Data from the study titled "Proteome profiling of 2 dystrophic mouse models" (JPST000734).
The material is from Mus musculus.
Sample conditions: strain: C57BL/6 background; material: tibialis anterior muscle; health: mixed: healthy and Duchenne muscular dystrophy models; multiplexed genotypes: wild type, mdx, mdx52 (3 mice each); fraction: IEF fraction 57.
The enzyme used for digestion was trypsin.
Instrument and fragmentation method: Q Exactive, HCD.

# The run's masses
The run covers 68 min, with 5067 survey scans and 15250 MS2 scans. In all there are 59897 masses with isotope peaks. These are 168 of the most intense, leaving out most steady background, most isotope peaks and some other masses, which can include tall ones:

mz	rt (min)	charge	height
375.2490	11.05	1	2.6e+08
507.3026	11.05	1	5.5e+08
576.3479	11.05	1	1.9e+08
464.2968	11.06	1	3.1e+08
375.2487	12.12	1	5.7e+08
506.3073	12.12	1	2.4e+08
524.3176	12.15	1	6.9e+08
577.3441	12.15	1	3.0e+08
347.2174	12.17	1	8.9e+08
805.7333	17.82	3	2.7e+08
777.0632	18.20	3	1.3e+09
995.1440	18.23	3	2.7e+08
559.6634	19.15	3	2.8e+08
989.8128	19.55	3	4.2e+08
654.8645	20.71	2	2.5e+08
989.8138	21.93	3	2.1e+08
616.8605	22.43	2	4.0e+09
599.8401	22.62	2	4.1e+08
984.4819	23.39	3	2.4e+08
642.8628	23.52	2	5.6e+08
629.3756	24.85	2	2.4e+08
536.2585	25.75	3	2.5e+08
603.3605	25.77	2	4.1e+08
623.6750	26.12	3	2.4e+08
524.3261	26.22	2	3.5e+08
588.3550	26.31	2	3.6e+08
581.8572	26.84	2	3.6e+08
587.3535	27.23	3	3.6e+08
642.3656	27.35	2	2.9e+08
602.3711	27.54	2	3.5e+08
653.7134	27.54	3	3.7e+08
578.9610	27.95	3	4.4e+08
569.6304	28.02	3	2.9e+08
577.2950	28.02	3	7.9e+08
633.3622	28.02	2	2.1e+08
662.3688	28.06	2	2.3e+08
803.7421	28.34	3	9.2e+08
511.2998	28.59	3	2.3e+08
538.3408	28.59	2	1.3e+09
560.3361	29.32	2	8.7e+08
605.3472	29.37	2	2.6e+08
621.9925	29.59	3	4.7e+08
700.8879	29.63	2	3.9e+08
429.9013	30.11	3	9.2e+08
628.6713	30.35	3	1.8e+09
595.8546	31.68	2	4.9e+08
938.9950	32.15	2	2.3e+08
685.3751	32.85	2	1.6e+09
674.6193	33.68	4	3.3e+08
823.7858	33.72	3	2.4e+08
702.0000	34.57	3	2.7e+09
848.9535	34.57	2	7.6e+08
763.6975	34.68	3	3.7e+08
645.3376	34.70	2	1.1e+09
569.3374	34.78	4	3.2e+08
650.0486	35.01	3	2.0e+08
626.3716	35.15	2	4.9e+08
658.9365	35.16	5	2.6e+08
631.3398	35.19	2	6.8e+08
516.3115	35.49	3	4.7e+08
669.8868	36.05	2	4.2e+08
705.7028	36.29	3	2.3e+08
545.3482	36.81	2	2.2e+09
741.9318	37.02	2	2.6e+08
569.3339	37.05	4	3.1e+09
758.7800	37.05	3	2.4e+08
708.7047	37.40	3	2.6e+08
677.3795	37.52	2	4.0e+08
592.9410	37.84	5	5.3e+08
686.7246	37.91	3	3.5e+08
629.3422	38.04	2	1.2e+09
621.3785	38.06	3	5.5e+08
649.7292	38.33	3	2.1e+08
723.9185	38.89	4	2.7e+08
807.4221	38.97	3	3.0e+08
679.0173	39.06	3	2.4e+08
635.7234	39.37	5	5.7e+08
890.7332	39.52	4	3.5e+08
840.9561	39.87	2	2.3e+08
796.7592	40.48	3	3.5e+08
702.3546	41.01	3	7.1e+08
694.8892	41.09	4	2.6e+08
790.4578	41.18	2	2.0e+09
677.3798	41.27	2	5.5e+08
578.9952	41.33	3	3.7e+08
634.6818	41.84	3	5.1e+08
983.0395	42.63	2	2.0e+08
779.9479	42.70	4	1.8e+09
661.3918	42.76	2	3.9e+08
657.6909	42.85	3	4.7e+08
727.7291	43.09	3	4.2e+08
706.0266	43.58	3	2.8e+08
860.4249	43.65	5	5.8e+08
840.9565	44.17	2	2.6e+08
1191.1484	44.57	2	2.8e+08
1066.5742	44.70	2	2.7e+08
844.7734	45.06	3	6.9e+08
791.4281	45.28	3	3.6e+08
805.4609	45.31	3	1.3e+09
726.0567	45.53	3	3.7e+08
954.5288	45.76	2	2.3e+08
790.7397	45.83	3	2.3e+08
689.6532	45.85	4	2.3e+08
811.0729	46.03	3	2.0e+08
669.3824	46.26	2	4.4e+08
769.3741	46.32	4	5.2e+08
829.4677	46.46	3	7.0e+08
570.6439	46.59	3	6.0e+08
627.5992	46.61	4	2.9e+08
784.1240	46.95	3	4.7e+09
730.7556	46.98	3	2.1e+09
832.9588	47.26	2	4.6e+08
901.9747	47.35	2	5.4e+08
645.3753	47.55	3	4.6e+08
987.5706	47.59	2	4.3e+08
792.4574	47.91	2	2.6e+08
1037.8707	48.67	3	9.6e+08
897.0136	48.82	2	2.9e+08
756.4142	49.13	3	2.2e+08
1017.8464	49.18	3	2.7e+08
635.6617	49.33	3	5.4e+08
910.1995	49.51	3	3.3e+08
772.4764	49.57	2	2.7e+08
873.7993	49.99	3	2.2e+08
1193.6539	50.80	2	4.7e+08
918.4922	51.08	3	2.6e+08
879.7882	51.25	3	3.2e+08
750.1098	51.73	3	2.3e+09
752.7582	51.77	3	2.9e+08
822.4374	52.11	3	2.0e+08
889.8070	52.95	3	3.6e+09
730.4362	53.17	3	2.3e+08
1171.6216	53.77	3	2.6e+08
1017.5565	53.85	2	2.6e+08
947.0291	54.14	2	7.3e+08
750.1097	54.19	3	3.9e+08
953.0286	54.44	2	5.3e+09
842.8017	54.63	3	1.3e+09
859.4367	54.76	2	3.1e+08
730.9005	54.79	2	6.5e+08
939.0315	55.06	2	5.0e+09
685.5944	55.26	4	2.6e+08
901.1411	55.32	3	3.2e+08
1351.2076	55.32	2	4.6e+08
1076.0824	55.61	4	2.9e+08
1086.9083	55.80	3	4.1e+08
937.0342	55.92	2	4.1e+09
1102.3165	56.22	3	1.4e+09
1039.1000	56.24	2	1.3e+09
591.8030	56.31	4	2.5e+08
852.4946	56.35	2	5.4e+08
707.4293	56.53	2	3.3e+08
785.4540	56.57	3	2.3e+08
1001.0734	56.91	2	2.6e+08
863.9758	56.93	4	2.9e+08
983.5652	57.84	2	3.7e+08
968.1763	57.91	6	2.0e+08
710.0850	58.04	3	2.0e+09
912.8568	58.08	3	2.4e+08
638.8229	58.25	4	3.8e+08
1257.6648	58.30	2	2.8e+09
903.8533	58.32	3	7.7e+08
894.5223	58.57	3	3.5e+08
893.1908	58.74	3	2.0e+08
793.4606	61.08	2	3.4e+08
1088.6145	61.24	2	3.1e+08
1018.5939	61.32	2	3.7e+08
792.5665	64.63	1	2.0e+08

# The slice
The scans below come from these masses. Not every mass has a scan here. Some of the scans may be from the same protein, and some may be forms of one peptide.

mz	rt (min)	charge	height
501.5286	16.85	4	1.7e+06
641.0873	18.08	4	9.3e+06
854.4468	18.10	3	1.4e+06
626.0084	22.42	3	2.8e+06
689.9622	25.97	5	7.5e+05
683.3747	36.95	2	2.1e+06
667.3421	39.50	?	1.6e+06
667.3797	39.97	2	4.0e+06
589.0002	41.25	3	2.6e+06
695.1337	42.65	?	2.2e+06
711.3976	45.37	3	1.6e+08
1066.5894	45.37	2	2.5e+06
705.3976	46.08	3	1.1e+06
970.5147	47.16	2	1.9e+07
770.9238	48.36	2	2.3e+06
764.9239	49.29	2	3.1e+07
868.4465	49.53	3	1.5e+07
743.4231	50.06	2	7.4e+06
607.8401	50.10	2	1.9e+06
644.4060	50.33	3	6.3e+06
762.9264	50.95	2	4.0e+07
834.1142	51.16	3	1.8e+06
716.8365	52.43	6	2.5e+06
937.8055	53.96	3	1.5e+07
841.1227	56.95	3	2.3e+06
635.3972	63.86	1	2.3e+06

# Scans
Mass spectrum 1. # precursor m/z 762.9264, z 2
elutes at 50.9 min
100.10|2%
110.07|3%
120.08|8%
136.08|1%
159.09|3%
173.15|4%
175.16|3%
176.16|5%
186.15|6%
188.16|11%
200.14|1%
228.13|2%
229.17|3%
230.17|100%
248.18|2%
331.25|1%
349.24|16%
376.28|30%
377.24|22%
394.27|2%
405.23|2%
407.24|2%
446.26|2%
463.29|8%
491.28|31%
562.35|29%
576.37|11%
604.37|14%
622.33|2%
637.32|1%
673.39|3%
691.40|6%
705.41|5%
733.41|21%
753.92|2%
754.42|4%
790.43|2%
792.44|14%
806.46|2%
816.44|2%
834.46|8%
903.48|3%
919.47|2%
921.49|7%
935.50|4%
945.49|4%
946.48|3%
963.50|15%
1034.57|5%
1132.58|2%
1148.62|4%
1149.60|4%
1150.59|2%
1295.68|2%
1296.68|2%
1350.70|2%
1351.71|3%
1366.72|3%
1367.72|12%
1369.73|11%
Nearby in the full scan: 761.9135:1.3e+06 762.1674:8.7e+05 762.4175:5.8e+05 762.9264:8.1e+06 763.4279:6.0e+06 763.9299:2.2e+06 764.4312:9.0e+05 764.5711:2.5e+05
Sequences that fit:
  (tmt)-FNLETEWK(tmt) [99%]
Protein: Dynamin-like GTPase OPA1, mitochondrial (Opa1, P58281)
Identified fragments: y1 (376.28); y2 (562.35); y3 (691.40); y4 (792.44); y5 (921.49); y6 (1034.57); y7 (1148.62); b1 (377.24); b2 (491.28); b3 (604.37); b4 (733.41); b5 (834.46); b6 (963.50); y3-H2O (673.39); y5-H2O (903.48); b5-H2O (816.44); b6-H2O (945.49); a1 (349.24); a2 (463.29); a3 (576.37); a4 (705.41); a5 (806.46); a6 (935.50); p-H2O 2+ (753.92); p-NH3 2+ (754.42); int NL-CO (200.14); int NL (228.13); immonium F (120.08); immonium W (159.09); intact tag (230.17)

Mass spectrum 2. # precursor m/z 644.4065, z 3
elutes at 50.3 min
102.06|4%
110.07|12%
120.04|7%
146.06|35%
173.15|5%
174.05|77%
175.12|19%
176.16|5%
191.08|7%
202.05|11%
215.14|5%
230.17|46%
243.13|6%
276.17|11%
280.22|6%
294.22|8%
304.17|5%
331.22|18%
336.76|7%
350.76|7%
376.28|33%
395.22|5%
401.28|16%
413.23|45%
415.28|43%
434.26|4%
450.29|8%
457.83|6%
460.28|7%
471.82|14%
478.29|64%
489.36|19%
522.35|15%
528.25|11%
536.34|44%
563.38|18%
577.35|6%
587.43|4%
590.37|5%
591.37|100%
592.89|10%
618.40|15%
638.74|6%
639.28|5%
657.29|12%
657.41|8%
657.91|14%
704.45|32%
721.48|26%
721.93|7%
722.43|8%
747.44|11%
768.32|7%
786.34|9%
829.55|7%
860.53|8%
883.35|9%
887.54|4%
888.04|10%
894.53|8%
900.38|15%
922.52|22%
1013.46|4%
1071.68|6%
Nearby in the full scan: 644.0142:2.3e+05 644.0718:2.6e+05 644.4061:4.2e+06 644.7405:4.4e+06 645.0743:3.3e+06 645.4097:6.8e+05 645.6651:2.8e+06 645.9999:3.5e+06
Sequences that fit:
  (tmt)-K(tmt)LELELEELK(tmt) [99%]
Protein: Myosin-14 (Myh14, Q6URW6)
Identified fragments: y1 (376.28); y2 (489.36); y3 (618.40); y4 (747.44); y5 (860.53); b1 (587.43); b1 2+ (294.22); b2 2+ (350.76); b3 (829.55); b3 2+ (415.28); b4 2+ (471.82); b5 (1071.68); b5 2+ (536.34); b6 2+ (592.89); b7 2+ (657.41); b8 2+ (721.93); p-NH3 3+ (638.74); immonium E (102.06); intact tag (230.17); b8 2+ 13C (722.43)

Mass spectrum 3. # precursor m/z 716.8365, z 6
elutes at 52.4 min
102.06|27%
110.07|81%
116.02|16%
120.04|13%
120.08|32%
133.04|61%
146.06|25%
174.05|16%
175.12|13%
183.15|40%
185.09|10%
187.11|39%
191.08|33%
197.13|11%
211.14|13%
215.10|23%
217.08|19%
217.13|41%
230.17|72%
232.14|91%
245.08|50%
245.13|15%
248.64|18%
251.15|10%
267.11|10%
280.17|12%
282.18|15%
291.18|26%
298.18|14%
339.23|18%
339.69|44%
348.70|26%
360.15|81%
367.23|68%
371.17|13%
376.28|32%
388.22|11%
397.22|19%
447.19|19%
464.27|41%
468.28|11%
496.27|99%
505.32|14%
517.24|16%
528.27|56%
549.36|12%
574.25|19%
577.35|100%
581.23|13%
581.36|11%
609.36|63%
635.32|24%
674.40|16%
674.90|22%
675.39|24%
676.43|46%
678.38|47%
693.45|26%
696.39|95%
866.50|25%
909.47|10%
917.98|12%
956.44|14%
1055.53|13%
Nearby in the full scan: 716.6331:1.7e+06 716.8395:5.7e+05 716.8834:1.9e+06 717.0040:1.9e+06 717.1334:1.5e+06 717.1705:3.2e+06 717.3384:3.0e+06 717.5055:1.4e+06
Sequences that fit:
  (tmt)-HEISPFDVDEIC(cam)PISLHEMQAHIFHM(ox)ENLSM(ox)DGR [55%]
  (tmt)-HEISPFDVDEIC(cam)PISLHEM(ox)QAHIFHMENLSM(ox)DGR [25%]
The site of the modification is ambiguous.
Protein: AMP deaminase 1 (Ampd1, Q3V1D3)
Identified fragments under the best match: y1 (175.12); y2 (232.14); y5 (581.23); b1 (367.23); b2 (496.27); b2 2+ (248.64); b3 (609.36); b4 (696.39); b4 2+ (348.70); b5 2+ (397.22); b7 (1055.53); b7 2+ (528.27); b9 2+ (635.32); y5-CH4SO (517.24); b4-H2O (678.38); b4-H2O 2+ (339.69); b5-H2O 2+ (388.22); a1 (339.23); a2 (468.28); a3 (581.36); int PI-CO (183.15); int SP (185.09); int DV-CO (187.11); int PI (211.14); int DV (215.10); int DE-CO (217.08); int PF-CO (217.13); int DE (245.08); int PF (245.13); int LH (251.15); int HE (267.11); int ISP-H2O (280.17); int ISP (298.18); int PFD (360.15); int IC(cam)P (371.17); int SPFD (447.19); int PFDVD (574.25); immonium E (102.06); immonium H (110.07); immonium F (120.08); immonium C(cam) (133.04); intact tag (230.17)

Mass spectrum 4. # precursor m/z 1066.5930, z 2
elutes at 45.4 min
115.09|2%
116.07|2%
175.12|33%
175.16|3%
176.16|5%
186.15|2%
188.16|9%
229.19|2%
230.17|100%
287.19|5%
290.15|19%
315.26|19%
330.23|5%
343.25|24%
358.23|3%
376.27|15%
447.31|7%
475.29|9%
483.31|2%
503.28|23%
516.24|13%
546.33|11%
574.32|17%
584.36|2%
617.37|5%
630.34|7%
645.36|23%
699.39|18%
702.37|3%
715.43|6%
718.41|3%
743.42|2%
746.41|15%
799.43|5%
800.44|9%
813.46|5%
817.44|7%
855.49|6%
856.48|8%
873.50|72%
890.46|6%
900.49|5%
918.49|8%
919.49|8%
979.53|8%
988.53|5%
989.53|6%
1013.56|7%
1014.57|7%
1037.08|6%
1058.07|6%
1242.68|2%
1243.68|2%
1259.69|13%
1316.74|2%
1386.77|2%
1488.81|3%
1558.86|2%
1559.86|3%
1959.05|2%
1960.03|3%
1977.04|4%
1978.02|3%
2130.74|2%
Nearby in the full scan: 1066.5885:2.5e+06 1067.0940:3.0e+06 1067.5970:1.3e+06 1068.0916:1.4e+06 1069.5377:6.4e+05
Sequences that fit:
  (tmt)-LC(cam)AATATILDK(tmt)PEDR [99%]
Protein: D-dopachrome decarboxylase (Ddt, O35215)
Identified fragments: y1 (175.12); y2 (290.15); y4 (516.24); y5 (873.50); y6 (988.53); y10 (1386.77); y12 (1558.86); b1 (343.25); b2 (503.28); b3 (574.32); b4 (645.36); b5 (746.41); b6 (817.44); b7 (918.49); b10 (1259.69); b14 2+ (979.53); y5-H2O (855.49); y5-NH3 (856.48); b6-H2O (799.43); b7-H2O (900.49); b8-H2O (1013.56); a1 (315.26); a2 (475.29); a3 (546.33); a4 (617.37); a5 (718.41); p-NH3 2+ (1058.07); int K(tmt)PE (584.36); int DK(tmt)PE (699.39); intact tag (230.17); b7 13C (919.49); y6 13C (989.53); b8-H2O 13C (1014.57); y12 13C (1559.86)

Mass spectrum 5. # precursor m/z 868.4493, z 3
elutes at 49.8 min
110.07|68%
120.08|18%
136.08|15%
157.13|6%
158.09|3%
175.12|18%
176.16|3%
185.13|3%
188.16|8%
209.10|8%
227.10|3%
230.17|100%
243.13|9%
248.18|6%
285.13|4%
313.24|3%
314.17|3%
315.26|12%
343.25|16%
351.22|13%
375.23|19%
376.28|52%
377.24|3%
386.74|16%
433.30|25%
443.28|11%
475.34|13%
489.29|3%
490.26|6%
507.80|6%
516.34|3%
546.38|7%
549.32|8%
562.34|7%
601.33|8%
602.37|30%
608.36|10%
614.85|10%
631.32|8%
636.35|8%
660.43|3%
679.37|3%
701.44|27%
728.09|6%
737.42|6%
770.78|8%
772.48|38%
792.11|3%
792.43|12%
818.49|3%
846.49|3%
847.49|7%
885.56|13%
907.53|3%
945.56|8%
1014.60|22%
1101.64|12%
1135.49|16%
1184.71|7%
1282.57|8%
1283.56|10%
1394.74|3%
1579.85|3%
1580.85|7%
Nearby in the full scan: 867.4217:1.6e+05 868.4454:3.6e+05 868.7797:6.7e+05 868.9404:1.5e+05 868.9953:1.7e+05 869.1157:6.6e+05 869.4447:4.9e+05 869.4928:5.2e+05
Sequences that fit:
  (tmt)-TGTIVALEVAHFSNGGNSEDLSR [99%]
Protein: Xanthine dehydrogenase/oxidase (Xdh, Q00519)
Identified fragments: y1 (175.12); y3 (375.23); y4 (490.26); y11 (1135.49); y12 (1282.57); b3 (489.29); b4 (602.37); b5 (701.44); b6 (772.48); b7 (885.56); b8 (1014.60); b10 (1184.71); y1-NH3 (158.09); int ALE (314.17); immonium H (110.07); immonium F (120.08); intact tag (230.17); y12 13C (1283.56)

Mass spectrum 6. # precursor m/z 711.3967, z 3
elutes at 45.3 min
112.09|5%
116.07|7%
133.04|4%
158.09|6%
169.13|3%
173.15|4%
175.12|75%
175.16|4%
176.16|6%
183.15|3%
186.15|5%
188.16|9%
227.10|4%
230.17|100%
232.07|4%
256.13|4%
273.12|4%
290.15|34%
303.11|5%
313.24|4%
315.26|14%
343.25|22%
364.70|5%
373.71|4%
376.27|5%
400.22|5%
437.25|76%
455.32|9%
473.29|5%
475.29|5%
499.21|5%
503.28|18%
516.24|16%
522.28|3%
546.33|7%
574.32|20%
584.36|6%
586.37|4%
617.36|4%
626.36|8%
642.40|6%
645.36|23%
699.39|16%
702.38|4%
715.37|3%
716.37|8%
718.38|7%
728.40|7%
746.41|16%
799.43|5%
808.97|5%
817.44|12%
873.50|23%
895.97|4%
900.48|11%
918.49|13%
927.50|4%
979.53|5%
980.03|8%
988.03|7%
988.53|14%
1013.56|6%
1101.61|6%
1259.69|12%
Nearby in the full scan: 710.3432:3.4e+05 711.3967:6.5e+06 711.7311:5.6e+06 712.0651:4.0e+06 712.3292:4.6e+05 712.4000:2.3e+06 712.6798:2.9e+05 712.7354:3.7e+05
The same neutral mass as scan 4, in a different charge state and at about the same time. Shared peaks include that scan's b7, b10, b14 2+, y1, y2, y4, y5 and y6.
Sequences that fit:
  (tmt)-LC(cam)AATATILDK(tmt)PEDR [99%]
Protein: D-dopachrome decarboxylase (Ddt, O35215)
Identified fragments: y1 (175.12); y2 (290.15); y4 (516.24); y5 (873.50); y5 2+ (437.25); y6 (988.53); y7 (1101.61); b1 (343.25); b2 (503.28); b3 (574.32); b4 (645.36); b5 (746.41); b6 (817.44); b7 (918.49); b10 (1259.69); b11 2+ (808.97); b14 2+ (979.53); y1-NH3 (158.09); y2-NH3 (273.12); y4-NH3 (499.21); b5-H2O (728.40); b6-H2O (799.43); b7-H2O (900.48); b8-H2O (1013.56); a1 (315.26); a2 (475.29); a3 (546.33); a4 (617.36); int PE (227.10); int C(cam)A (232.07); int C(cam)AA (303.11); int K(tmt)P (455.32); int DK(tmt) (473.29); int K(tmt)PE (584.36); int LDK(tmt) (586.37); int DK(tmt)PE (699.39); immonium R-NH3 (112.09); immonium C(cam) (133.04); intact tag (230.17); b14 2+ 13C (980.03)

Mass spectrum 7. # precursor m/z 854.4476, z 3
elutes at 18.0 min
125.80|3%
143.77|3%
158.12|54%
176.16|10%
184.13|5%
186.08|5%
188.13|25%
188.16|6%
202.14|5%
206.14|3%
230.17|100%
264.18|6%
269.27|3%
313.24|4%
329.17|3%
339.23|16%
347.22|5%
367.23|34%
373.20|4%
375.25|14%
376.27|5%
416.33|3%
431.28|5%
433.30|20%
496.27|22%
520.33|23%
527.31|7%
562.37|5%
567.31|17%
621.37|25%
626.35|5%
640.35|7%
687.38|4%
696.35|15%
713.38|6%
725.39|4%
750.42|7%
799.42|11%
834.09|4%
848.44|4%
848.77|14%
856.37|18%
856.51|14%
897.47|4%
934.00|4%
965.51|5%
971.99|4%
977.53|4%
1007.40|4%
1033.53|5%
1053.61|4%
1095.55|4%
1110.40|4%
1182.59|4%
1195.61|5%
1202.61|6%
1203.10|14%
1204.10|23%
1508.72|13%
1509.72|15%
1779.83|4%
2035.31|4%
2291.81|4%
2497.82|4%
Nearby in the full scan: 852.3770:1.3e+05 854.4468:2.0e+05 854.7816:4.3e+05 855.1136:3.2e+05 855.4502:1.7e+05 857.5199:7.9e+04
Sequences that fit:
  (tmt)-HEAEK(tmt)PETSENTETSGK(tmt) [99%]
Protein: LIM domain and actin-binding protein 1 (Lima1, Q9ERG0)
Identified fragments: y1 (376.27); y2 (433.30); y3 (520.33); y4 (621.37); y5 (750.42); y7 (965.51); y12 (1508.72); y15 2+ (1033.53); b1 (367.23); b2 (496.27); b3 (567.31); b4 (696.35); b5 (1053.61); b5 2+ (527.31); b7 2+ (640.35); b9-H2O 2+ (725.39); a1 (339.23); p-H2O 3+ (848.44); p-NH3 3+ (848.77); int EAEK(tmt) (687.38); intact tag (230.17); y12 13C (1509.72)

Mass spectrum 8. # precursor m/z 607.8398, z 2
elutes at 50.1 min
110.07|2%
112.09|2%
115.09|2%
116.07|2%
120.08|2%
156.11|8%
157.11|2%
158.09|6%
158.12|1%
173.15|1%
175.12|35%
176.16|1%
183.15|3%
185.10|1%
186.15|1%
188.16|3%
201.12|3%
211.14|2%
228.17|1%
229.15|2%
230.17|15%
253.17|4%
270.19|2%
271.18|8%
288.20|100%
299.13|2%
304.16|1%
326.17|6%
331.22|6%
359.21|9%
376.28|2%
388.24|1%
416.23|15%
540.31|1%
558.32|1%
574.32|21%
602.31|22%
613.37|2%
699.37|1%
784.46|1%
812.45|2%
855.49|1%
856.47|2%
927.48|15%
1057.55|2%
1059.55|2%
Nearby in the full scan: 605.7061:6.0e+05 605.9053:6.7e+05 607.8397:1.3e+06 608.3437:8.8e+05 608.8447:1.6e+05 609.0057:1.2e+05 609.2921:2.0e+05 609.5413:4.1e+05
Sequences that fit:
  (tmt)-EGWPLDIR [99%]
Protein: Aconitate hydratase, mitochondrial (Aco2, Q99KI0)
Identified fragments: y1 (175.12); y2 (288.20); y5 (613.37); y7 (856.47); b1 (359.21); b2 (416.23); b3 (602.31); b4 (699.37); b5 (812.45); b6 (927.48); y1-H2O (157.11); y1-NH3 (158.09); y2-H2O (270.19); y2-NH3 (271.18); a1 (331.22); a2 (388.24); a3 (574.32); a5 (784.46); int PL-CO (183.15); int PL (211.14); int PLD (326.17); immonium R-NH3 (112.09); intact tag (230.17)

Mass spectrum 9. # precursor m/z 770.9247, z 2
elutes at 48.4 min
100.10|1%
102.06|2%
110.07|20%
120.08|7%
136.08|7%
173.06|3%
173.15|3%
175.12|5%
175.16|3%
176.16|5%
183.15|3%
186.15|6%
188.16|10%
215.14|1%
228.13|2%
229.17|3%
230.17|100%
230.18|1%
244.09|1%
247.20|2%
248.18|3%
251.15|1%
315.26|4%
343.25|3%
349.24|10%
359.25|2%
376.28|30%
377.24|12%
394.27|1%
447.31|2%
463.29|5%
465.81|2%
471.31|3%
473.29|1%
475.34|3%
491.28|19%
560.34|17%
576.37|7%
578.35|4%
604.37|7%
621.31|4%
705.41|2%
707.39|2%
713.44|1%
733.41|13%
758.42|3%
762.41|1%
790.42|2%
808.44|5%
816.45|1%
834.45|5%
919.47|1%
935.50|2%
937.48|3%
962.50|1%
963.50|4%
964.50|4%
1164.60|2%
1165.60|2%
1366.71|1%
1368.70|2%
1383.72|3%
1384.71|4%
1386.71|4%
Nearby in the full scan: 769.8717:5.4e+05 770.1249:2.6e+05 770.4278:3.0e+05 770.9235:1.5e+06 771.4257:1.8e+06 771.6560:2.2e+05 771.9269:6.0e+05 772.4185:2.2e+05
Relative to scan 1, the neutral mass is about 16.00 Da heavier. Shared peaks include scan 1's b1, b2, b3, b4, b5, b6 and y1. Moved by the same mass: that scan's y2 to 578.35, y3 to 707.39, y4 to 808.44, y5 to 937.48, y7 to 1164.60.
Sequences that fit:
  (tmt)-FNLETEW(ox)K(tmt) [90%]
Protein: Dynamin-like GTPase OPA1, mitochondrial (Opa1, P58281)
Identified fragments: y1 (376.28); y2 (578.35); y3 (707.39); y4 (808.44); y5 (937.48); y7 (1164.60); b1 (377.24); b2 (491.28); b3 (604.37); b4 (733.41); b5 (834.45); b6 (963.50); y1-NH3 (359.25); y2-H2O (560.34); y4-H2O (790.42); y5-H2O (919.47); b5-H2O (816.45); a1 (349.24); a2 (463.29); a3 (576.37); a4 (705.41); a6 (935.50); p-NH3 2+ (762.41); immonium E (102.06); immonium F (120.08); intact tag (230.17); b6 13C (964.50); y7 13C (1165.60)

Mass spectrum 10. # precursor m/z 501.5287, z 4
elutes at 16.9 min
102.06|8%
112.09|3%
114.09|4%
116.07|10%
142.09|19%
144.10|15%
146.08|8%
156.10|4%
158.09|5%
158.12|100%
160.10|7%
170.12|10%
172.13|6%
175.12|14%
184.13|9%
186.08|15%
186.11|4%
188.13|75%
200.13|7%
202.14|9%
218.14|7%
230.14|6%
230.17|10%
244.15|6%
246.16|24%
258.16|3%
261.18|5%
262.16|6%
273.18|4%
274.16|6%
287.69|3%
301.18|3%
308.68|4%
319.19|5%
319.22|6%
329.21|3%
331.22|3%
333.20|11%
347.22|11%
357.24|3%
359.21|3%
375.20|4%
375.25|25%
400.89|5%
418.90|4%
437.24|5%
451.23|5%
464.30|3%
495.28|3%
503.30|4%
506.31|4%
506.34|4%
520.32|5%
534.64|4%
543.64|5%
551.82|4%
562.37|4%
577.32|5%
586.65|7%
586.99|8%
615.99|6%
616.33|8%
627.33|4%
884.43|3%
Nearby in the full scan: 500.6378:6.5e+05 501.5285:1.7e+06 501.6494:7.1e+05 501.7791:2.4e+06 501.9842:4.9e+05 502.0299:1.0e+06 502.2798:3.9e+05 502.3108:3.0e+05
Sequences that fit:
  (tmt)-EREQELQK(tmt)EEAR [90%]
Protein: Spectrin alpha chain, erythrocytic 1 (Spta1, P08032)
Identified fragments: y1 (175.12); y2 (246.16); y3 (375.20); y6 2+ (495.28); y7 2+ (551.82); b1 (359.21); b2 2+ (258.16); b5 2+ (451.23); b9 3+ (543.64); b10 3+ (586.65); y1-NH3 (158.09); b3-NH3 (627.33); b5-NH3 (884.43); immonium E (102.06); immonium R-NH3 (112.09); intact tag (230.17); b10 3+ 13C (586.99)

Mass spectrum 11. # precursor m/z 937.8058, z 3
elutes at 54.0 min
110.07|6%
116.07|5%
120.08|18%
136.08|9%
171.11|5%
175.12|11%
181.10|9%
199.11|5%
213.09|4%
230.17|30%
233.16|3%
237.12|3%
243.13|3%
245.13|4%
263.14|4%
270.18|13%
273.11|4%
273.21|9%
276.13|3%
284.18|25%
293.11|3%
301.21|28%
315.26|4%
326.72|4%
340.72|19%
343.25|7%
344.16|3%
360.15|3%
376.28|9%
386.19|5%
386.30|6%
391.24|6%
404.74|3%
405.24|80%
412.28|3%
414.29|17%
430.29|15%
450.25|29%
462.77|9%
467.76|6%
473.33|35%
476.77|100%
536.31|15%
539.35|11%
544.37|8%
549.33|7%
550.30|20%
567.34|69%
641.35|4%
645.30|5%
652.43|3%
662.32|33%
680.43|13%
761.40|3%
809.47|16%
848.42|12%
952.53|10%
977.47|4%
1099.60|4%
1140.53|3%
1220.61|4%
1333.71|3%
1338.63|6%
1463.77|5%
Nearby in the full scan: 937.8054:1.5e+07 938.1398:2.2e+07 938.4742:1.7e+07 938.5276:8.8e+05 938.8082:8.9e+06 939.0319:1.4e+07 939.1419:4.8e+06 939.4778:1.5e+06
Sequences that fit:
  (tmt)-LSHIEE(me)FISSSPTYESVPDFQR [90%]
Protein: AMP deaminase 1 (Ampd1, Q3V1D3)
Identified fragments: y1 (175.12); y3 (450.25); y5 (662.32); y6 (761.40); y7 (848.42); y8 (977.47); y9 (1140.53); y11 (1338.63); b1 (343.25); b2 (430.29); b3 (567.34); b3 2+ (284.18); b4 (680.43); b4 2+ (340.72); b5 (809.47); b5 2+ (405.24); b6 (952.53); b6 2+ (476.77); b7 (1099.60); b7 2+ (550.30); y5-NH3 (645.30); b2-H2O (412.28); b3-H2O (549.33); b6-H2O 2+ (467.76); b9-H2O 2+ (641.35); a1 (315.26); a3 (539.35); a4 (652.43); int PT-CO (171.11); int PT-H2O (181.10); int PT (199.11); int PD (213.09); int IE (243.13); int EE(me) (273.11); int FQ (276.13); int YE (293.11); int PDF (360.15); int IEE(me) (386.19); immonium H (110.07); immonium F (120.08); immonium Y (136.08); intact tag (230.17)

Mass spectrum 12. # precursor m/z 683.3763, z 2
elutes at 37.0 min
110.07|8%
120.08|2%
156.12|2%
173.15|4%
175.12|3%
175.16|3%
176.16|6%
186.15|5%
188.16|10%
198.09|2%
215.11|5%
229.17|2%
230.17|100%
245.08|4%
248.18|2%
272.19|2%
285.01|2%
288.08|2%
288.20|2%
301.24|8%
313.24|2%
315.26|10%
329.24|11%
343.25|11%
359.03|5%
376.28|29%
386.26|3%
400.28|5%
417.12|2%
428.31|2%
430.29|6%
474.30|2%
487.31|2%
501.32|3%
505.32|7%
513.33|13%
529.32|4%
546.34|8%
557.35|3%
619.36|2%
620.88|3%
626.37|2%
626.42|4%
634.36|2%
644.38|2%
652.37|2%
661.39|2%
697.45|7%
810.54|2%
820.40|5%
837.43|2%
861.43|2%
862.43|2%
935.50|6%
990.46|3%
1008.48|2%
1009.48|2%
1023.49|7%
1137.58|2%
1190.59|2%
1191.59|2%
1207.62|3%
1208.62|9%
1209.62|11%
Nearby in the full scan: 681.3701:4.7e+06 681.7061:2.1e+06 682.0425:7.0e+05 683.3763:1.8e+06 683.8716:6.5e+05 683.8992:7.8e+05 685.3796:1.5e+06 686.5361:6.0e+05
Sequences that fit:
  (tmt)-LGEW(diox)NEK(tmt) [90%]
Protein: Tumor protein D54 (Tpd52l2, Q9CYZ2)
Identified fragments: y1 (376.28); y2 (505.32); y3 (619.36); y4 (837.43); y6 (1023.49); b1 (343.25); b2 (400.28); b3 (529.32); b5 (861.43); y2-H2O (487.31); y4-NH3 (820.40); a1 (315.26); a3 (501.32); intact tag (230.17)

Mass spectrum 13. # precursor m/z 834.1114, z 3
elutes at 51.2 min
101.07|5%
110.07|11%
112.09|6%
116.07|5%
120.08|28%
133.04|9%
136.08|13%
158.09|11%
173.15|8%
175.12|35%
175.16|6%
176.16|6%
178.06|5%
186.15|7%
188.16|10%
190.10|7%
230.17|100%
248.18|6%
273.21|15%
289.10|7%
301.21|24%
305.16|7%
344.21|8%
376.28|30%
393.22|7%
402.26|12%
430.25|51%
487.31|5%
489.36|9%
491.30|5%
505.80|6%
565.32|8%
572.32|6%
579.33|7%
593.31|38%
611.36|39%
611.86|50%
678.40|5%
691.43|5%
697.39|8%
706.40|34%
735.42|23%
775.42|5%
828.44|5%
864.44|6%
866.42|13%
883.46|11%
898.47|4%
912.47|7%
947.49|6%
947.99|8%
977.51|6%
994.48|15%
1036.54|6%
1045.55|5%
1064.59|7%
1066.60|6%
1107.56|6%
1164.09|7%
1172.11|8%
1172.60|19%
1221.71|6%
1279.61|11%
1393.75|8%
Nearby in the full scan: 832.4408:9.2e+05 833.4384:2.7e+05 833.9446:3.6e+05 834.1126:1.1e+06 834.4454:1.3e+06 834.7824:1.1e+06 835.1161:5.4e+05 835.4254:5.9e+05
Sequences that fit:
  (tmt)-AEYLC(cam)QIGDK(tmt)EGALTAFR [99%]
Protein: 26S proteasome non-ATPase regulatory subunit 6 (Psmd6, Q99JI4)
Identified fragments: y1 (175.12); y3 (393.22); y6 (678.40); y7 (735.42); y8 (864.44); y9 (1221.71); y9 2+ (611.36); y11 (1393.75); y11 2+ (697.39); b1 (301.21); b2 (430.25); b3 (593.31); b4 (706.40); b5 (866.42); b6 (994.48); b7 (1107.56); b9 (1279.61); b11 2+ (883.46); b13 2+ (947.49); y1-NH3 (158.09); y2-NH3 (305.16); b15-H2O 2+ (1045.55); a1 (273.21); a2 (402.26); a3 (565.32); p-NH3 3+ (828.44); int C(cam)Q (289.10); int K(tmt)E (487.31); immonium Q (101.07); immonium R-NH3 (112.09); immonium F (120.08); immonium C(cam) (133.04); immonium Y (136.08); intact tag (230.17); y9 2+ 13C (611.86); b13 2+ 13C (947.99)

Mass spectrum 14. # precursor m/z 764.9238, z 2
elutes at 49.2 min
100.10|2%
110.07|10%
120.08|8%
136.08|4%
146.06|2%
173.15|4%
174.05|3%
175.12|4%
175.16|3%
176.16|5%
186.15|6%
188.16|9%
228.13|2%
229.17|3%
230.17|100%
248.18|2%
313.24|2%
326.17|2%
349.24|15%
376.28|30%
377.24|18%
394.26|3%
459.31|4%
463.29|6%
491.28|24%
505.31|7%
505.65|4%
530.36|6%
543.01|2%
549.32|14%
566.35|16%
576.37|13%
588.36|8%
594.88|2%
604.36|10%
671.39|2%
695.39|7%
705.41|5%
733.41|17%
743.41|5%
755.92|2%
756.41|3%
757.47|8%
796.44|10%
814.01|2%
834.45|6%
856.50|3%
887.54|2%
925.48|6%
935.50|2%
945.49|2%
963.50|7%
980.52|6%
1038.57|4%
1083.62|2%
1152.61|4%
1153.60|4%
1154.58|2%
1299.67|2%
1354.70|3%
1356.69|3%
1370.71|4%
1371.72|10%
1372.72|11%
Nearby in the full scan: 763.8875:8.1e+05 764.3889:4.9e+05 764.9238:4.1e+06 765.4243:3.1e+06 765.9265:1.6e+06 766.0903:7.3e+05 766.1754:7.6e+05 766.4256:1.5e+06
Compared with scan 1, this peptide measures about 3.99 Da heavier. Recurring here: scan 1's b1, b2, b3, b4, b5, b6 and y1. Moved by the same mass: that scan's y2 to 566.35, y3 to 695.39, y4 to 796.44, y5 to 925.48, y6 to 1038.57.
Sequences that fit:
  (tmt)-FNLETEW(kyn)K(tmt) [90%]
Protein: Dynamin-like GTPase OPA1, mitochondrial (Opa1, P58281)
Identified fragments: y1 (376.28); y2 (566.35); y3 (695.39); y4 (796.44); y5 (925.48); y6 (1038.57); y7 (1152.61); b1 (377.24); b2 (491.28); b3 (604.36); b4 (733.41); b5 (834.45); b6 (963.50); y2-NH3 (549.32); b6-H2O (945.49); a1 (349.24); a2 (463.29); a3 (576.37); a4 (705.41); a6 (935.50); p-H2O 2+ (755.92); p-NH3 2+ (756.41); int NL (228.13); immonium F (120.08); intact tag (230.17)

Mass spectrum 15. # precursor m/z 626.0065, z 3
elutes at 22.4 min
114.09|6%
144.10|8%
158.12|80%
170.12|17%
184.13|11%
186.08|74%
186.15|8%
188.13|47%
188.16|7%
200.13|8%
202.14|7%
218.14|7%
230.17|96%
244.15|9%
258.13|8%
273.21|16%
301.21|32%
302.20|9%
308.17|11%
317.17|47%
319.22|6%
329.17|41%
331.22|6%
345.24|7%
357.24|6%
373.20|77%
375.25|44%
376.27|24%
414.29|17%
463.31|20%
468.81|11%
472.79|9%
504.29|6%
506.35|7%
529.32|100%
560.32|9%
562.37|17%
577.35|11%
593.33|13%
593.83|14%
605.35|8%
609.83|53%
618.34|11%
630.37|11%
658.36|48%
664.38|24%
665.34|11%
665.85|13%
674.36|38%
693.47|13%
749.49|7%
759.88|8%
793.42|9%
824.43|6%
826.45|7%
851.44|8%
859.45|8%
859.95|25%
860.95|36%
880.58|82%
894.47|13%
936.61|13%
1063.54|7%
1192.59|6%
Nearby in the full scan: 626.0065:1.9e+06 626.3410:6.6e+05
Sequences that fit:
  (tmt)-ALDEPARTESNSK(tmt) [90%]
Protein: Muscular LMNA-interacting protein (Mlip, Q5FW52)
Identified fragments: y1 (376.27); y2 (463.31); y3 (577.35); y4 (664.38); y5 (793.42); y6 (894.47); y9 2+ (609.83); y10 2+ (674.36); b1 (301.21); b2 (414.29); b3 (529.32); b4 (658.36); b6 (826.45); y3-NH3 (560.32); a1 (273.21); a4 (630.37); intact tag (230.17)

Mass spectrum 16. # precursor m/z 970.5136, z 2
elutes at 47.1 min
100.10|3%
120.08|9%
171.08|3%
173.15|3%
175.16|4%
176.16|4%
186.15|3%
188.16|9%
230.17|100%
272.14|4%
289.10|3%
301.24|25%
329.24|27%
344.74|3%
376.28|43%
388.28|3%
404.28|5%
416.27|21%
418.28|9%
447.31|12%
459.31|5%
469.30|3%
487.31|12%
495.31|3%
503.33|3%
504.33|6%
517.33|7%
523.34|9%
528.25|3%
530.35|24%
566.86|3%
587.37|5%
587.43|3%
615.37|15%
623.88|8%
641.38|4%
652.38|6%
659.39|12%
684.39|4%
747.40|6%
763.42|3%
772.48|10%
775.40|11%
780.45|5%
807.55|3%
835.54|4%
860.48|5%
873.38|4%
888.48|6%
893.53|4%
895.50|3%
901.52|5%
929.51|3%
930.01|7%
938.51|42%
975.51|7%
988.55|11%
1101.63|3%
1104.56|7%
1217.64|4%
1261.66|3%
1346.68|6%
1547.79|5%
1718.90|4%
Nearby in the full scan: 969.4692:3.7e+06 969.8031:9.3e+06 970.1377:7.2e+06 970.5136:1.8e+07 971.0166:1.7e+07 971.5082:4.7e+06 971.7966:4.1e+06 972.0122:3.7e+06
Sequences that fit:
  (tmt)-VSAQC(cam)LSEIEM(ox)AK(tmt) [99%]
Protein: Flotillin-1 (Flot1, O08917)
Identified fragments: y1 (376.28); y2 (447.31); b1 (329.24); b2 (416.27); b3 (487.31); b4 (615.37); b5 (775.40); b6 (888.48); b7 (975.51); b8 (1104.56); b9 (1217.64); b10 (1346.68); y3-CH4SO (530.35); y4-CH4SO (659.39); y5-CH4SO (772.48); y6-CH4SO (901.52); y7-CH4SO (988.55); y8-CH4SO (1101.63); y9-CH4SO (1261.66); y12-CH4SO (1547.79); b3-H2O (469.30); a1 (301.24); a2 (388.28); a3 (459.31); a4 (587.37); a5 (747.40); a6 (860.48); p-CH4SO 2+ (938.51); intact tag (230.17)

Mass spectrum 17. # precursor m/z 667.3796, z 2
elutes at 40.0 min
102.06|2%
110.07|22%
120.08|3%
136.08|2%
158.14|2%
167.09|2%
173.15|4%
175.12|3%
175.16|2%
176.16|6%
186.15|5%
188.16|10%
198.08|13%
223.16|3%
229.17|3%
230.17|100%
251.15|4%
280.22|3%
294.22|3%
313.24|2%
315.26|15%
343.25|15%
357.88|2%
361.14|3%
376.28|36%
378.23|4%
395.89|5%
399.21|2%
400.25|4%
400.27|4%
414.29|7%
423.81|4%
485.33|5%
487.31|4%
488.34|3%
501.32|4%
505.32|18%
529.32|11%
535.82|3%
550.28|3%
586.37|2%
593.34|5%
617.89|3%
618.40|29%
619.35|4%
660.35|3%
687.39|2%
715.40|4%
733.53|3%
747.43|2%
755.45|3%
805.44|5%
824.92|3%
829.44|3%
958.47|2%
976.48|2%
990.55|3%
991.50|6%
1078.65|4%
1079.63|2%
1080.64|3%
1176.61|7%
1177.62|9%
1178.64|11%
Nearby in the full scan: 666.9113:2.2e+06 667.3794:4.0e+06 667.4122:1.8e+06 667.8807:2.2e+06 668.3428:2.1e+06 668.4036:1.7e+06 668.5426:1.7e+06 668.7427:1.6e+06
Against scan 12, the neutral mass is about 31.99 Da lighter. The peaks in common include scan 12's b1, b2, b3, y1, y2 and y3. Shifted by that mass: that scan's b5 to 829.44, y4 to 805.44, y6 to 991.50.
Sequences that fit:
  (tmt)-LGEWNEK(tmt) [99%]
Protein: Tumor protein D54 (Tpd52l2, Q9CYZ2)
Identified fragments: y1 (376.28); y2 (505.32); y3 (619.35); y4 (805.44); y6 (991.50); b1 (343.25); b2 (400.27); b3 (529.32); b4 (715.40); b5 (829.44); y2-H2O (487.31); a1 (315.26); a3 (501.32); immonium E (102.06); intact tag (230.17)

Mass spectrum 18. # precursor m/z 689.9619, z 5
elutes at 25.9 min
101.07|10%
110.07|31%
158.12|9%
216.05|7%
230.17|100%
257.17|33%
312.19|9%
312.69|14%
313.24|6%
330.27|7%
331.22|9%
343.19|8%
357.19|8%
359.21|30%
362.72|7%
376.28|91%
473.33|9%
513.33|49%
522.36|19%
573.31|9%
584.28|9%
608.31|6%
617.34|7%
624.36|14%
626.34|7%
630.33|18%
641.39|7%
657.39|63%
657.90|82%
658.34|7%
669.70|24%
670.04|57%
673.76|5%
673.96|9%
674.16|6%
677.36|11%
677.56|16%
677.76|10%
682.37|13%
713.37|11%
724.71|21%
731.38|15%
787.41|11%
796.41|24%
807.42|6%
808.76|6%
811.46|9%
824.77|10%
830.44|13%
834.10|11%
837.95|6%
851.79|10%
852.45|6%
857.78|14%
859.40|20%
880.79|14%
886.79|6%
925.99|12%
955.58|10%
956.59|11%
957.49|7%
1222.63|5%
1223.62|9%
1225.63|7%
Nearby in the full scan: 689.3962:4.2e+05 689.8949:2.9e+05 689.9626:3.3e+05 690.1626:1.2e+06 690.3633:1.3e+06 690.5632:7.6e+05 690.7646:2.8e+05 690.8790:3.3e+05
Sequences that fit:
  (tmt)-DK(succ)GTVQTEEK(tmt)PREDSQLASM(ox)QHK(tmt) [70%]
  (tmt)-DK(succ)GTVQTEEK(tmt)P(ox)REDSQLASMQHK(tmt) [15%]
The site of the modification is ambiguous.
Protein: Microtubule-associated protein 4 (Map4, P27546)
Identified fragments under the best match: y1 (376.28); y2 (513.33); y2 2+ (257.17); y3 (641.39); b2 (573.31); b3 (630.33); b4 (731.38); b5 (830.44); b10 2+ (837.95); b14 3+ (724.71); b16 3+ (796.41); b17 3+ (834.10); b18 3+ (857.78); b19 3+ (886.79); y3-NH3 (624.36); y3-NH3 2+ (312.69); y5-CH4SO (811.46); b4-H2O (713.37); b4-H2O 2+ (357.19); immonium Q (101.07); immonium H (110.07); intact tag (230.17)

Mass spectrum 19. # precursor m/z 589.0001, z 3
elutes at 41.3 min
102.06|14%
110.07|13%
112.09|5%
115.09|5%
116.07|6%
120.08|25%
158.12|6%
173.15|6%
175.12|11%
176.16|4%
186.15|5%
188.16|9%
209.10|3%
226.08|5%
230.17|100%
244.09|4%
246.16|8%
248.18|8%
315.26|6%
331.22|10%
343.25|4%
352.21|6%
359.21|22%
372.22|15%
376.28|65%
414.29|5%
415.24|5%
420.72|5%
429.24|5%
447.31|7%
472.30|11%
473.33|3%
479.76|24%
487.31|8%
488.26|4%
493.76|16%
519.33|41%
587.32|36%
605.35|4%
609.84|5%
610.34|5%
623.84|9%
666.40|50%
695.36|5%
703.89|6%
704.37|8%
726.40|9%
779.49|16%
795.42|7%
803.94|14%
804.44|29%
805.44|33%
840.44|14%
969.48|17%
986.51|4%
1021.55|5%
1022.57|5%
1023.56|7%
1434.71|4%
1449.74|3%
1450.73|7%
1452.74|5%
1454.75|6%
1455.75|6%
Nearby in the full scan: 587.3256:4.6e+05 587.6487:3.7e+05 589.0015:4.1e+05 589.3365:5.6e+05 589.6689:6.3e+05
Sequences that fit:
  (tmt)-ELDRNELFE(me)K(tmt) [90%]
Protein: Dynamin-like GTPase OPA1, mitochondrial (Opa1, P58281)
Identified fragments: y1 (376.28); y2 (519.33); y3 (666.40); y4 (779.49); y6 (1022.57); y9 2+ (703.89); b1 (359.21); b2 (472.30); b3 (587.32); b4 2+ (372.22); b5 2+ (429.24); b6 (986.51); b6 2+ (493.76); b8 2+ (623.84); b9 2+ (695.36); b4-NH3 (726.40); b5-NH3 (840.44); b5-NH3 2+ (420.72); b6-NH3 (969.48); a1 (331.22); int NE-H2O (226.08); int NE (244.09); immonium E (102.06); immonium R-NH3 (112.09); immonium F (120.08); intact tag (230.17)

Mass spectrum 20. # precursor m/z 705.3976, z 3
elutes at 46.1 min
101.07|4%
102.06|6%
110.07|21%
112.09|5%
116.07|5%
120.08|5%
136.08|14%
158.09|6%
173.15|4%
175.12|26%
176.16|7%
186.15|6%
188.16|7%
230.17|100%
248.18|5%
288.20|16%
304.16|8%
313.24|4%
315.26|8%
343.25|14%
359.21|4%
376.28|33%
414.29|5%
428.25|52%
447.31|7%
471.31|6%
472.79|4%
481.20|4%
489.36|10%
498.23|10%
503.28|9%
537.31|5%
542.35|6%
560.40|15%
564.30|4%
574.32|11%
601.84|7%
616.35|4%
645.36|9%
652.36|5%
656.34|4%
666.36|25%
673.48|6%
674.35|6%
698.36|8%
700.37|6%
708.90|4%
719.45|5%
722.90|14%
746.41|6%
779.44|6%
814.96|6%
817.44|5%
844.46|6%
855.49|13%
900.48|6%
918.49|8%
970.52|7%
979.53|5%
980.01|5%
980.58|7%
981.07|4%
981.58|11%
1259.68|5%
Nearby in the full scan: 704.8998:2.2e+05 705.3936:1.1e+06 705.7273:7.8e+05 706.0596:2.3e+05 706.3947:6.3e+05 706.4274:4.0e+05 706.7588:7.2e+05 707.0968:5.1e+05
Compared with scan 6, this peptide measures about 18.00 Da lighter. Shared peaks include that scan's b2, b3, b4, b5, b6, b7, b10 and y1. Shifted by that mass, divided by the ion's charge: that scan's y4 to 498.23, y5 to 855.49, y5 2+ to 428.25, y6 to 970.52.
Sequences that fit:
  (tmt)-LC(cam)AATATILDK(tmt)PED(-h2o)R [75%]
  (tmt)-LC(cam)AATATILDK(tmt)PE(-h2o)DR [10%]
The site of the modification is ambiguous.
Protein: D-dopachrome decarboxylase (Ddt, O35215)
Identified fragments under the best match: y1 (175.12); y4 (498.23); y5 (855.49); y5 2+ (428.25); y6 (970.52); b1 (343.25); b2 (503.28); b3 (574.32); b4 (645.36); b5 (746.41); b6 (817.44); b7 (918.49); b10 (1259.68); y1-NH3 (158.09); y4-NH3 (481.20); b7-H2O (900.48); a1 (315.26); immonium E (102.06); immonium R-NH3 (112.09); intact tag (230.17)

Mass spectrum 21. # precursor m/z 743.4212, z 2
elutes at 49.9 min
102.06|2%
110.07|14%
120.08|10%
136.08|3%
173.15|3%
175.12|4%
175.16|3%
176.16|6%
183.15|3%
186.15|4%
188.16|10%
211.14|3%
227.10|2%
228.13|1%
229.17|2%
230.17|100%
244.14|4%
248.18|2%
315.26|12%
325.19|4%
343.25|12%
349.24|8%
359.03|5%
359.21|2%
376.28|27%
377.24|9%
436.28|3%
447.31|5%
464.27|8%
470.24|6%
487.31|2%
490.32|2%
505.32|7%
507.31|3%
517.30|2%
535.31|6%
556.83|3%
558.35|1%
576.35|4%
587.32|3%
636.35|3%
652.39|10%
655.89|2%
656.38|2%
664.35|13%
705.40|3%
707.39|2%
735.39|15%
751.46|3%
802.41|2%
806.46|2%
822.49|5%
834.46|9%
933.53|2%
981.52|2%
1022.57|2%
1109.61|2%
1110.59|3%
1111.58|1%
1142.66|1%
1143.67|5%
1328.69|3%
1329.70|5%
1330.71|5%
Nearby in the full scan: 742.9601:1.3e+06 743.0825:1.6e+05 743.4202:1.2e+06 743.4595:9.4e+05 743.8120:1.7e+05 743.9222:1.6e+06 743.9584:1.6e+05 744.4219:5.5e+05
Sequences that fit:
  (tmt)-FSAEAVFEK(tmt) [99%]
Protein: Exopolyphosphatase PRUNE1 (Prune1, Q8BIW1)
Identified fragments: y1 (376.28); y2 (505.32); y3 (652.39); y4 (751.46); y5 (822.49); y7 (1022.57); y8 (1109.61); b1 (377.24); b2 (464.27); b3 (535.31); b4 (664.35); b5 (735.39); b6 (834.46); b7 (981.52); y2-H2O (487.31); y6-H2O (933.53); b3-H2O (517.30); a1 (349.24); a2 (436.28); a3 (507.31); a4 (636.35); a5 (707.39); a6 (806.46); immonium E (102.06); immonium F (120.08); intact tag (230.17)

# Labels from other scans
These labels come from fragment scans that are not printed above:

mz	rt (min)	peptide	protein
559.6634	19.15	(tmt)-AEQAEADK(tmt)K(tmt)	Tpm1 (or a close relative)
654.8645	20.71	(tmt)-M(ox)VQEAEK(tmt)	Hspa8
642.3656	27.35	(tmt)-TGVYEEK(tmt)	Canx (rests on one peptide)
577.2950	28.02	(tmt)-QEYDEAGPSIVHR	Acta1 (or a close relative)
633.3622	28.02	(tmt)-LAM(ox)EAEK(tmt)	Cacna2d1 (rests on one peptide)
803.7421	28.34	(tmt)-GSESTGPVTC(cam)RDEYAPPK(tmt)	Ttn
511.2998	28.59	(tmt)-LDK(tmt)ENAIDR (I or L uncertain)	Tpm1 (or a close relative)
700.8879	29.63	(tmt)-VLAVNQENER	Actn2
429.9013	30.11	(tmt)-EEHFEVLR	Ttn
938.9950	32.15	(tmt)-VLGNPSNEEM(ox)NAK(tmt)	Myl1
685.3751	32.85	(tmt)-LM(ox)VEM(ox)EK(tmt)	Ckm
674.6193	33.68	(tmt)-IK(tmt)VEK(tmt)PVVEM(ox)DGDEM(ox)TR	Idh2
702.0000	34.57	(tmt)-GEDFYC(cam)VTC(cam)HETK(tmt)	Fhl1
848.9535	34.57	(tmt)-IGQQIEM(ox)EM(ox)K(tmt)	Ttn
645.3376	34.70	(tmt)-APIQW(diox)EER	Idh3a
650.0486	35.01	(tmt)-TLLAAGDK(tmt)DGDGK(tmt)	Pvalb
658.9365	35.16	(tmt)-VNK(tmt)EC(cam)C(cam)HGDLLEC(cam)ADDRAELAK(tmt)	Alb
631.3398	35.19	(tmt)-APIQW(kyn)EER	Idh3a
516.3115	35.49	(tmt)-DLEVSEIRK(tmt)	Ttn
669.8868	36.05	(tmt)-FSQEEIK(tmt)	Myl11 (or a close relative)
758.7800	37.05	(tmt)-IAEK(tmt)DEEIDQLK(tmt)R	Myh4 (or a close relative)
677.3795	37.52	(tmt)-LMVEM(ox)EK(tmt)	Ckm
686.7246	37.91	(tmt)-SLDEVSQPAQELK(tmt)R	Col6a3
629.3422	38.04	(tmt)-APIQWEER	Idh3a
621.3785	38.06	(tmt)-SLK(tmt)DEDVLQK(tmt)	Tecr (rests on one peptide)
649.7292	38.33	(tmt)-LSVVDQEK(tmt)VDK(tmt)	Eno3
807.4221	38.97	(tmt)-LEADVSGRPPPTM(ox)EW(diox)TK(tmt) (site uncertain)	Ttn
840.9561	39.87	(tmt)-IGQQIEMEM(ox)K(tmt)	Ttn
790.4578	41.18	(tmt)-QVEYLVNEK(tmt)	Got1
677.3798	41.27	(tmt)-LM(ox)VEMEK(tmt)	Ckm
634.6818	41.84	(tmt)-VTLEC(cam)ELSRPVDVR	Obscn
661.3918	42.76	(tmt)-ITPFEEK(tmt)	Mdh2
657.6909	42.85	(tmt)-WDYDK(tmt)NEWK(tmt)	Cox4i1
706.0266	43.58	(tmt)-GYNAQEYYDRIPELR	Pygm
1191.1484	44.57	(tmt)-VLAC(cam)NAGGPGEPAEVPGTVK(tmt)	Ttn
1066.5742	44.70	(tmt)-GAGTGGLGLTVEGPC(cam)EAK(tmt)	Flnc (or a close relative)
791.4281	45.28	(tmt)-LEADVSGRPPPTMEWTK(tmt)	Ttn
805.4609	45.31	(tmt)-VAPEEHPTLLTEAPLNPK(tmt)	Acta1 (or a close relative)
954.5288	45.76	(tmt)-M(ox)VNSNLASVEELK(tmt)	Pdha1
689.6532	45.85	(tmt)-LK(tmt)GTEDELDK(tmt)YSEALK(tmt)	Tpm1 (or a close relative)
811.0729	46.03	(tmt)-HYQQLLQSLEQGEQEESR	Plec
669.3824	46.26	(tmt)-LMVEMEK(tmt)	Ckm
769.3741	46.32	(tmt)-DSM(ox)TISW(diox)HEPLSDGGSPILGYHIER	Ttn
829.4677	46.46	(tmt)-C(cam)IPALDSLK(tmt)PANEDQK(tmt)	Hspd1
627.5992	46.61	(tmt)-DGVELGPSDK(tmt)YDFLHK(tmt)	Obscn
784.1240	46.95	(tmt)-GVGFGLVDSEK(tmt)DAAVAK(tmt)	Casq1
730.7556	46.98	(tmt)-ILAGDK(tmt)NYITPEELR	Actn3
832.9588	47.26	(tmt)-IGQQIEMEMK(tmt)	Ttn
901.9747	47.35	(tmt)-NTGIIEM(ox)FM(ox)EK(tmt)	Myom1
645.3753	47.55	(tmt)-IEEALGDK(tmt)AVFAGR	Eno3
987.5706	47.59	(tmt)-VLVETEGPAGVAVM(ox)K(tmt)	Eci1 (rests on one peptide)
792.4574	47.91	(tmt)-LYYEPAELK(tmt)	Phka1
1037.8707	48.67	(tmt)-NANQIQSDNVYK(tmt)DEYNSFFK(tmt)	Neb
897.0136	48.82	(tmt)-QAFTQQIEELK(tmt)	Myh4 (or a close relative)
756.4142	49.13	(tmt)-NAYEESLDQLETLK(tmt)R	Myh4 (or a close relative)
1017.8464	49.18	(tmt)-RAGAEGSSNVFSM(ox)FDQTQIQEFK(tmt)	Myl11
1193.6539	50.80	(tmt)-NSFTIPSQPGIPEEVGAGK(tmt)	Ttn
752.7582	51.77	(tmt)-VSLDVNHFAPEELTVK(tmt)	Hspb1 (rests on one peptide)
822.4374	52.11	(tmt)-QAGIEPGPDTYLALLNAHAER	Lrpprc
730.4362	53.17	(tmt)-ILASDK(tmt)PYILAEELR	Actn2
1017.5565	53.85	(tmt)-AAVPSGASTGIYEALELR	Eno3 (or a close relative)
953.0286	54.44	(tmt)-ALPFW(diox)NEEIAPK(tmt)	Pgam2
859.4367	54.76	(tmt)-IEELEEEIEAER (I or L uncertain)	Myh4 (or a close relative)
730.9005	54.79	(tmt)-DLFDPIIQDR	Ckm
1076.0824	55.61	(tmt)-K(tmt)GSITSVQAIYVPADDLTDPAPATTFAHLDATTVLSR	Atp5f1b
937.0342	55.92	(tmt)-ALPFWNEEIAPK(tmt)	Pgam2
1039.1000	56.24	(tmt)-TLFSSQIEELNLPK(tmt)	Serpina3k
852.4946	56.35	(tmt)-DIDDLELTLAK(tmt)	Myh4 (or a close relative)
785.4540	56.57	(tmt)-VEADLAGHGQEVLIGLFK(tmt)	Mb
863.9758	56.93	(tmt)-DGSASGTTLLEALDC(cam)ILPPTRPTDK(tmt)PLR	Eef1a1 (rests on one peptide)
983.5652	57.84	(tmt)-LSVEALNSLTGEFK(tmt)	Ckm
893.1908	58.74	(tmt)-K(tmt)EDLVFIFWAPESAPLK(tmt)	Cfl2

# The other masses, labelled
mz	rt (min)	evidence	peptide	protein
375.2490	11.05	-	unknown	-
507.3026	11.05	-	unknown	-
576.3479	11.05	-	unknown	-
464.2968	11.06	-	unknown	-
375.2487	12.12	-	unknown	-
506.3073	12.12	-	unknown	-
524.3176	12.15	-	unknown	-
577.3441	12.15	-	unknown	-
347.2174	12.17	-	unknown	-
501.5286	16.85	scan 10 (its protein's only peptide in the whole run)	(tmt)-EREQELQK(tmt)EEAR	Spta1 (rests on one peptide)
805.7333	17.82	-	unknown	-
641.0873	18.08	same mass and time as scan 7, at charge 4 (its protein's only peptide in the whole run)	(tmt)-HEAEK(tmt)PETSENTETSGK(tmt)	Lima1 (rests on one peptide)
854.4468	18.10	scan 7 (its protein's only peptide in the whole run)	(tmt)-HEAEK(tmt)PETSENTETSGK(tmt)	Lima1 (rests on one peptide)
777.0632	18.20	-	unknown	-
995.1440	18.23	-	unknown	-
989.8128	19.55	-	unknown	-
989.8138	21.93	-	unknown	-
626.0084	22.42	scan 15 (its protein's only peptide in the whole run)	(tmt)-ALDEPARTESNSK(tmt)	Mlip (rests on one peptide)
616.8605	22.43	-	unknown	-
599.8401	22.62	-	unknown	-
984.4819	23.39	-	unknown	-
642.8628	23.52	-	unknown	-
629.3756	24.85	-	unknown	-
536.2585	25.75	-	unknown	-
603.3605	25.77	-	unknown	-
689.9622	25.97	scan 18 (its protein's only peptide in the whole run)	(tmt)-DK(succ)GTVQTEEK(tmt)PREDSQLASM(ox)QHK(tmt) (site uncertain)	Map4 (rests on one peptide)
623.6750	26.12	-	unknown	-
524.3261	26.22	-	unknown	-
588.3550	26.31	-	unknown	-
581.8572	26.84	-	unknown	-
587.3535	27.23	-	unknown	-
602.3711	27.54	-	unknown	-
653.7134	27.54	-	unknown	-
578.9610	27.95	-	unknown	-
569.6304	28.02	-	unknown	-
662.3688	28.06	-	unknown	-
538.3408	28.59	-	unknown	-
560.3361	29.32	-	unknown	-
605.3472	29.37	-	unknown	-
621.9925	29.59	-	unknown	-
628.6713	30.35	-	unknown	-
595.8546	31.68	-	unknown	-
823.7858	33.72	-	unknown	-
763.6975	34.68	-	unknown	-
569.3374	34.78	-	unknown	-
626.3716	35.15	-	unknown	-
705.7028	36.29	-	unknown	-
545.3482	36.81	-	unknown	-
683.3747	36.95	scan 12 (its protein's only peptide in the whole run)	(tmt)-LGEW(diox)NEK(tmt)	Tpd52l2 (rests on one peptide)
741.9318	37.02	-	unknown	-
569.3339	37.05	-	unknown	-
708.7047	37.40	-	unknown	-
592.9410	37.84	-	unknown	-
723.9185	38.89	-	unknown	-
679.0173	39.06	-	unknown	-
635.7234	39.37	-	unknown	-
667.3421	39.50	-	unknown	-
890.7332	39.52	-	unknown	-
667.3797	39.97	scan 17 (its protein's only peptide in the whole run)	(tmt)-LGEWNEK(tmt)	Tpd52l2 (rests on one peptide)
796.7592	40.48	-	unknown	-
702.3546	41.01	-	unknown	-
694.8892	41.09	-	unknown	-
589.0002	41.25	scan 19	(tmt)-ELDRNELFE(me)K(tmt)	Opa1
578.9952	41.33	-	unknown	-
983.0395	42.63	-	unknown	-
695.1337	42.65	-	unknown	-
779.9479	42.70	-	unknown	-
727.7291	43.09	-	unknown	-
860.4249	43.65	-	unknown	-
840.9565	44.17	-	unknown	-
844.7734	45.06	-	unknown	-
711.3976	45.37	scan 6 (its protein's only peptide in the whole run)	(tmt)-LC(cam)AATATILDK(tmt)PEDR	Ddt (rests on one peptide)
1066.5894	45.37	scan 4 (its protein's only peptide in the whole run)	(tmt)-LC(cam)AATATILDK(tmt)PEDR	Ddt (rests on one peptide)
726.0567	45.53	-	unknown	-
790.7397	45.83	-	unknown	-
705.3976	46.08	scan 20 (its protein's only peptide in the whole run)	(tmt)-LC(cam)AATATILDK(tmt)PED(-h2o)R (site uncertain)	Ddt (rests on one peptide)
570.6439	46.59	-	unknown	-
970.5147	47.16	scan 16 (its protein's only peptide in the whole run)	(tmt)-VSAQC(cam)LSEIEM(ox)AK(tmt)	Flot1 (rests on one peptide)
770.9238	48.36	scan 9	(tmt)-FNLETEW(ox)K(tmt)	Opa1
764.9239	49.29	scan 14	(tmt)-FNLETEW(kyn)K(tmt)	Opa1
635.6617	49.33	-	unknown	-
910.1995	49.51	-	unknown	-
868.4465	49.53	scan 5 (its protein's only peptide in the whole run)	(tmt)-TGTIVALEVAHFSNGGNSEDLSR	Xdh (rests on one peptide)
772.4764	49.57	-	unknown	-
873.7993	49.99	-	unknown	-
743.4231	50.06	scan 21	(tmt)-FSAEAVFEK(tmt)	Prune1
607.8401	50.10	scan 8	(tmt)-EGWPLDIR	Aco2
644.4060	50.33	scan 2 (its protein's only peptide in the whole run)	(tmt)-K(tmt)LELELEELK(tmt)	Myh14 (rests on one peptide)
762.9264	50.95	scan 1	(tmt)-FNLETEWK(tmt)	Opa1
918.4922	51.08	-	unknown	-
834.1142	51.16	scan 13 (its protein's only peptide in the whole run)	(tmt)-AEYLC(cam)QIGDK(tmt)EGALTAFR	Psmd6 (rests on one peptide)
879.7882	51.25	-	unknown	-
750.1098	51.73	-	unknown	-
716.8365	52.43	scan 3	(tmt)-HEISPFDVDEIC(cam)PISLHEMQAHIFHM(ox)ENLSM(ox)DGR (site uncertain)	Ampd1
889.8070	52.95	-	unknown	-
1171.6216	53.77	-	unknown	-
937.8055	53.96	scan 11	(tmt)-LSHIEE(me)FISSSPTYESVPDFQR	Ampd1
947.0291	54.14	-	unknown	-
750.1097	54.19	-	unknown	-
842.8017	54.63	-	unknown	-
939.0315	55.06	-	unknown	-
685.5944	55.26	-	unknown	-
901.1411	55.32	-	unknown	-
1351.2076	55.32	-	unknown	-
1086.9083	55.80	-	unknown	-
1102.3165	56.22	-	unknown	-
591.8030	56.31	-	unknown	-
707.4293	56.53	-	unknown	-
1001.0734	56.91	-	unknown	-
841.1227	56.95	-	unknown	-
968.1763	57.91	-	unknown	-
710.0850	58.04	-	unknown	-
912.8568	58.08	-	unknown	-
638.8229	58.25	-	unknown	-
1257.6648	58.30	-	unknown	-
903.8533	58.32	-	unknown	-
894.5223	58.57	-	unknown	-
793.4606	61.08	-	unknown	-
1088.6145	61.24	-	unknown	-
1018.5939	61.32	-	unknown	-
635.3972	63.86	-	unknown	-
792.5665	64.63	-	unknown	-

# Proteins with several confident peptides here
- Scans 1, 9, 14 and 19: 2 peptides of Dynamin-like GTPase OPA1, mitochondrial (Opa1, P58281). These scans cover residues 572-579 and 587-596 of its 960 residues.
- Scans 3 and 11: 2 peptides of AMP deaminase 1 (Ampd1, Q3V1D3). These scans cover residues 36-69 and 94-115 of its 745 residues.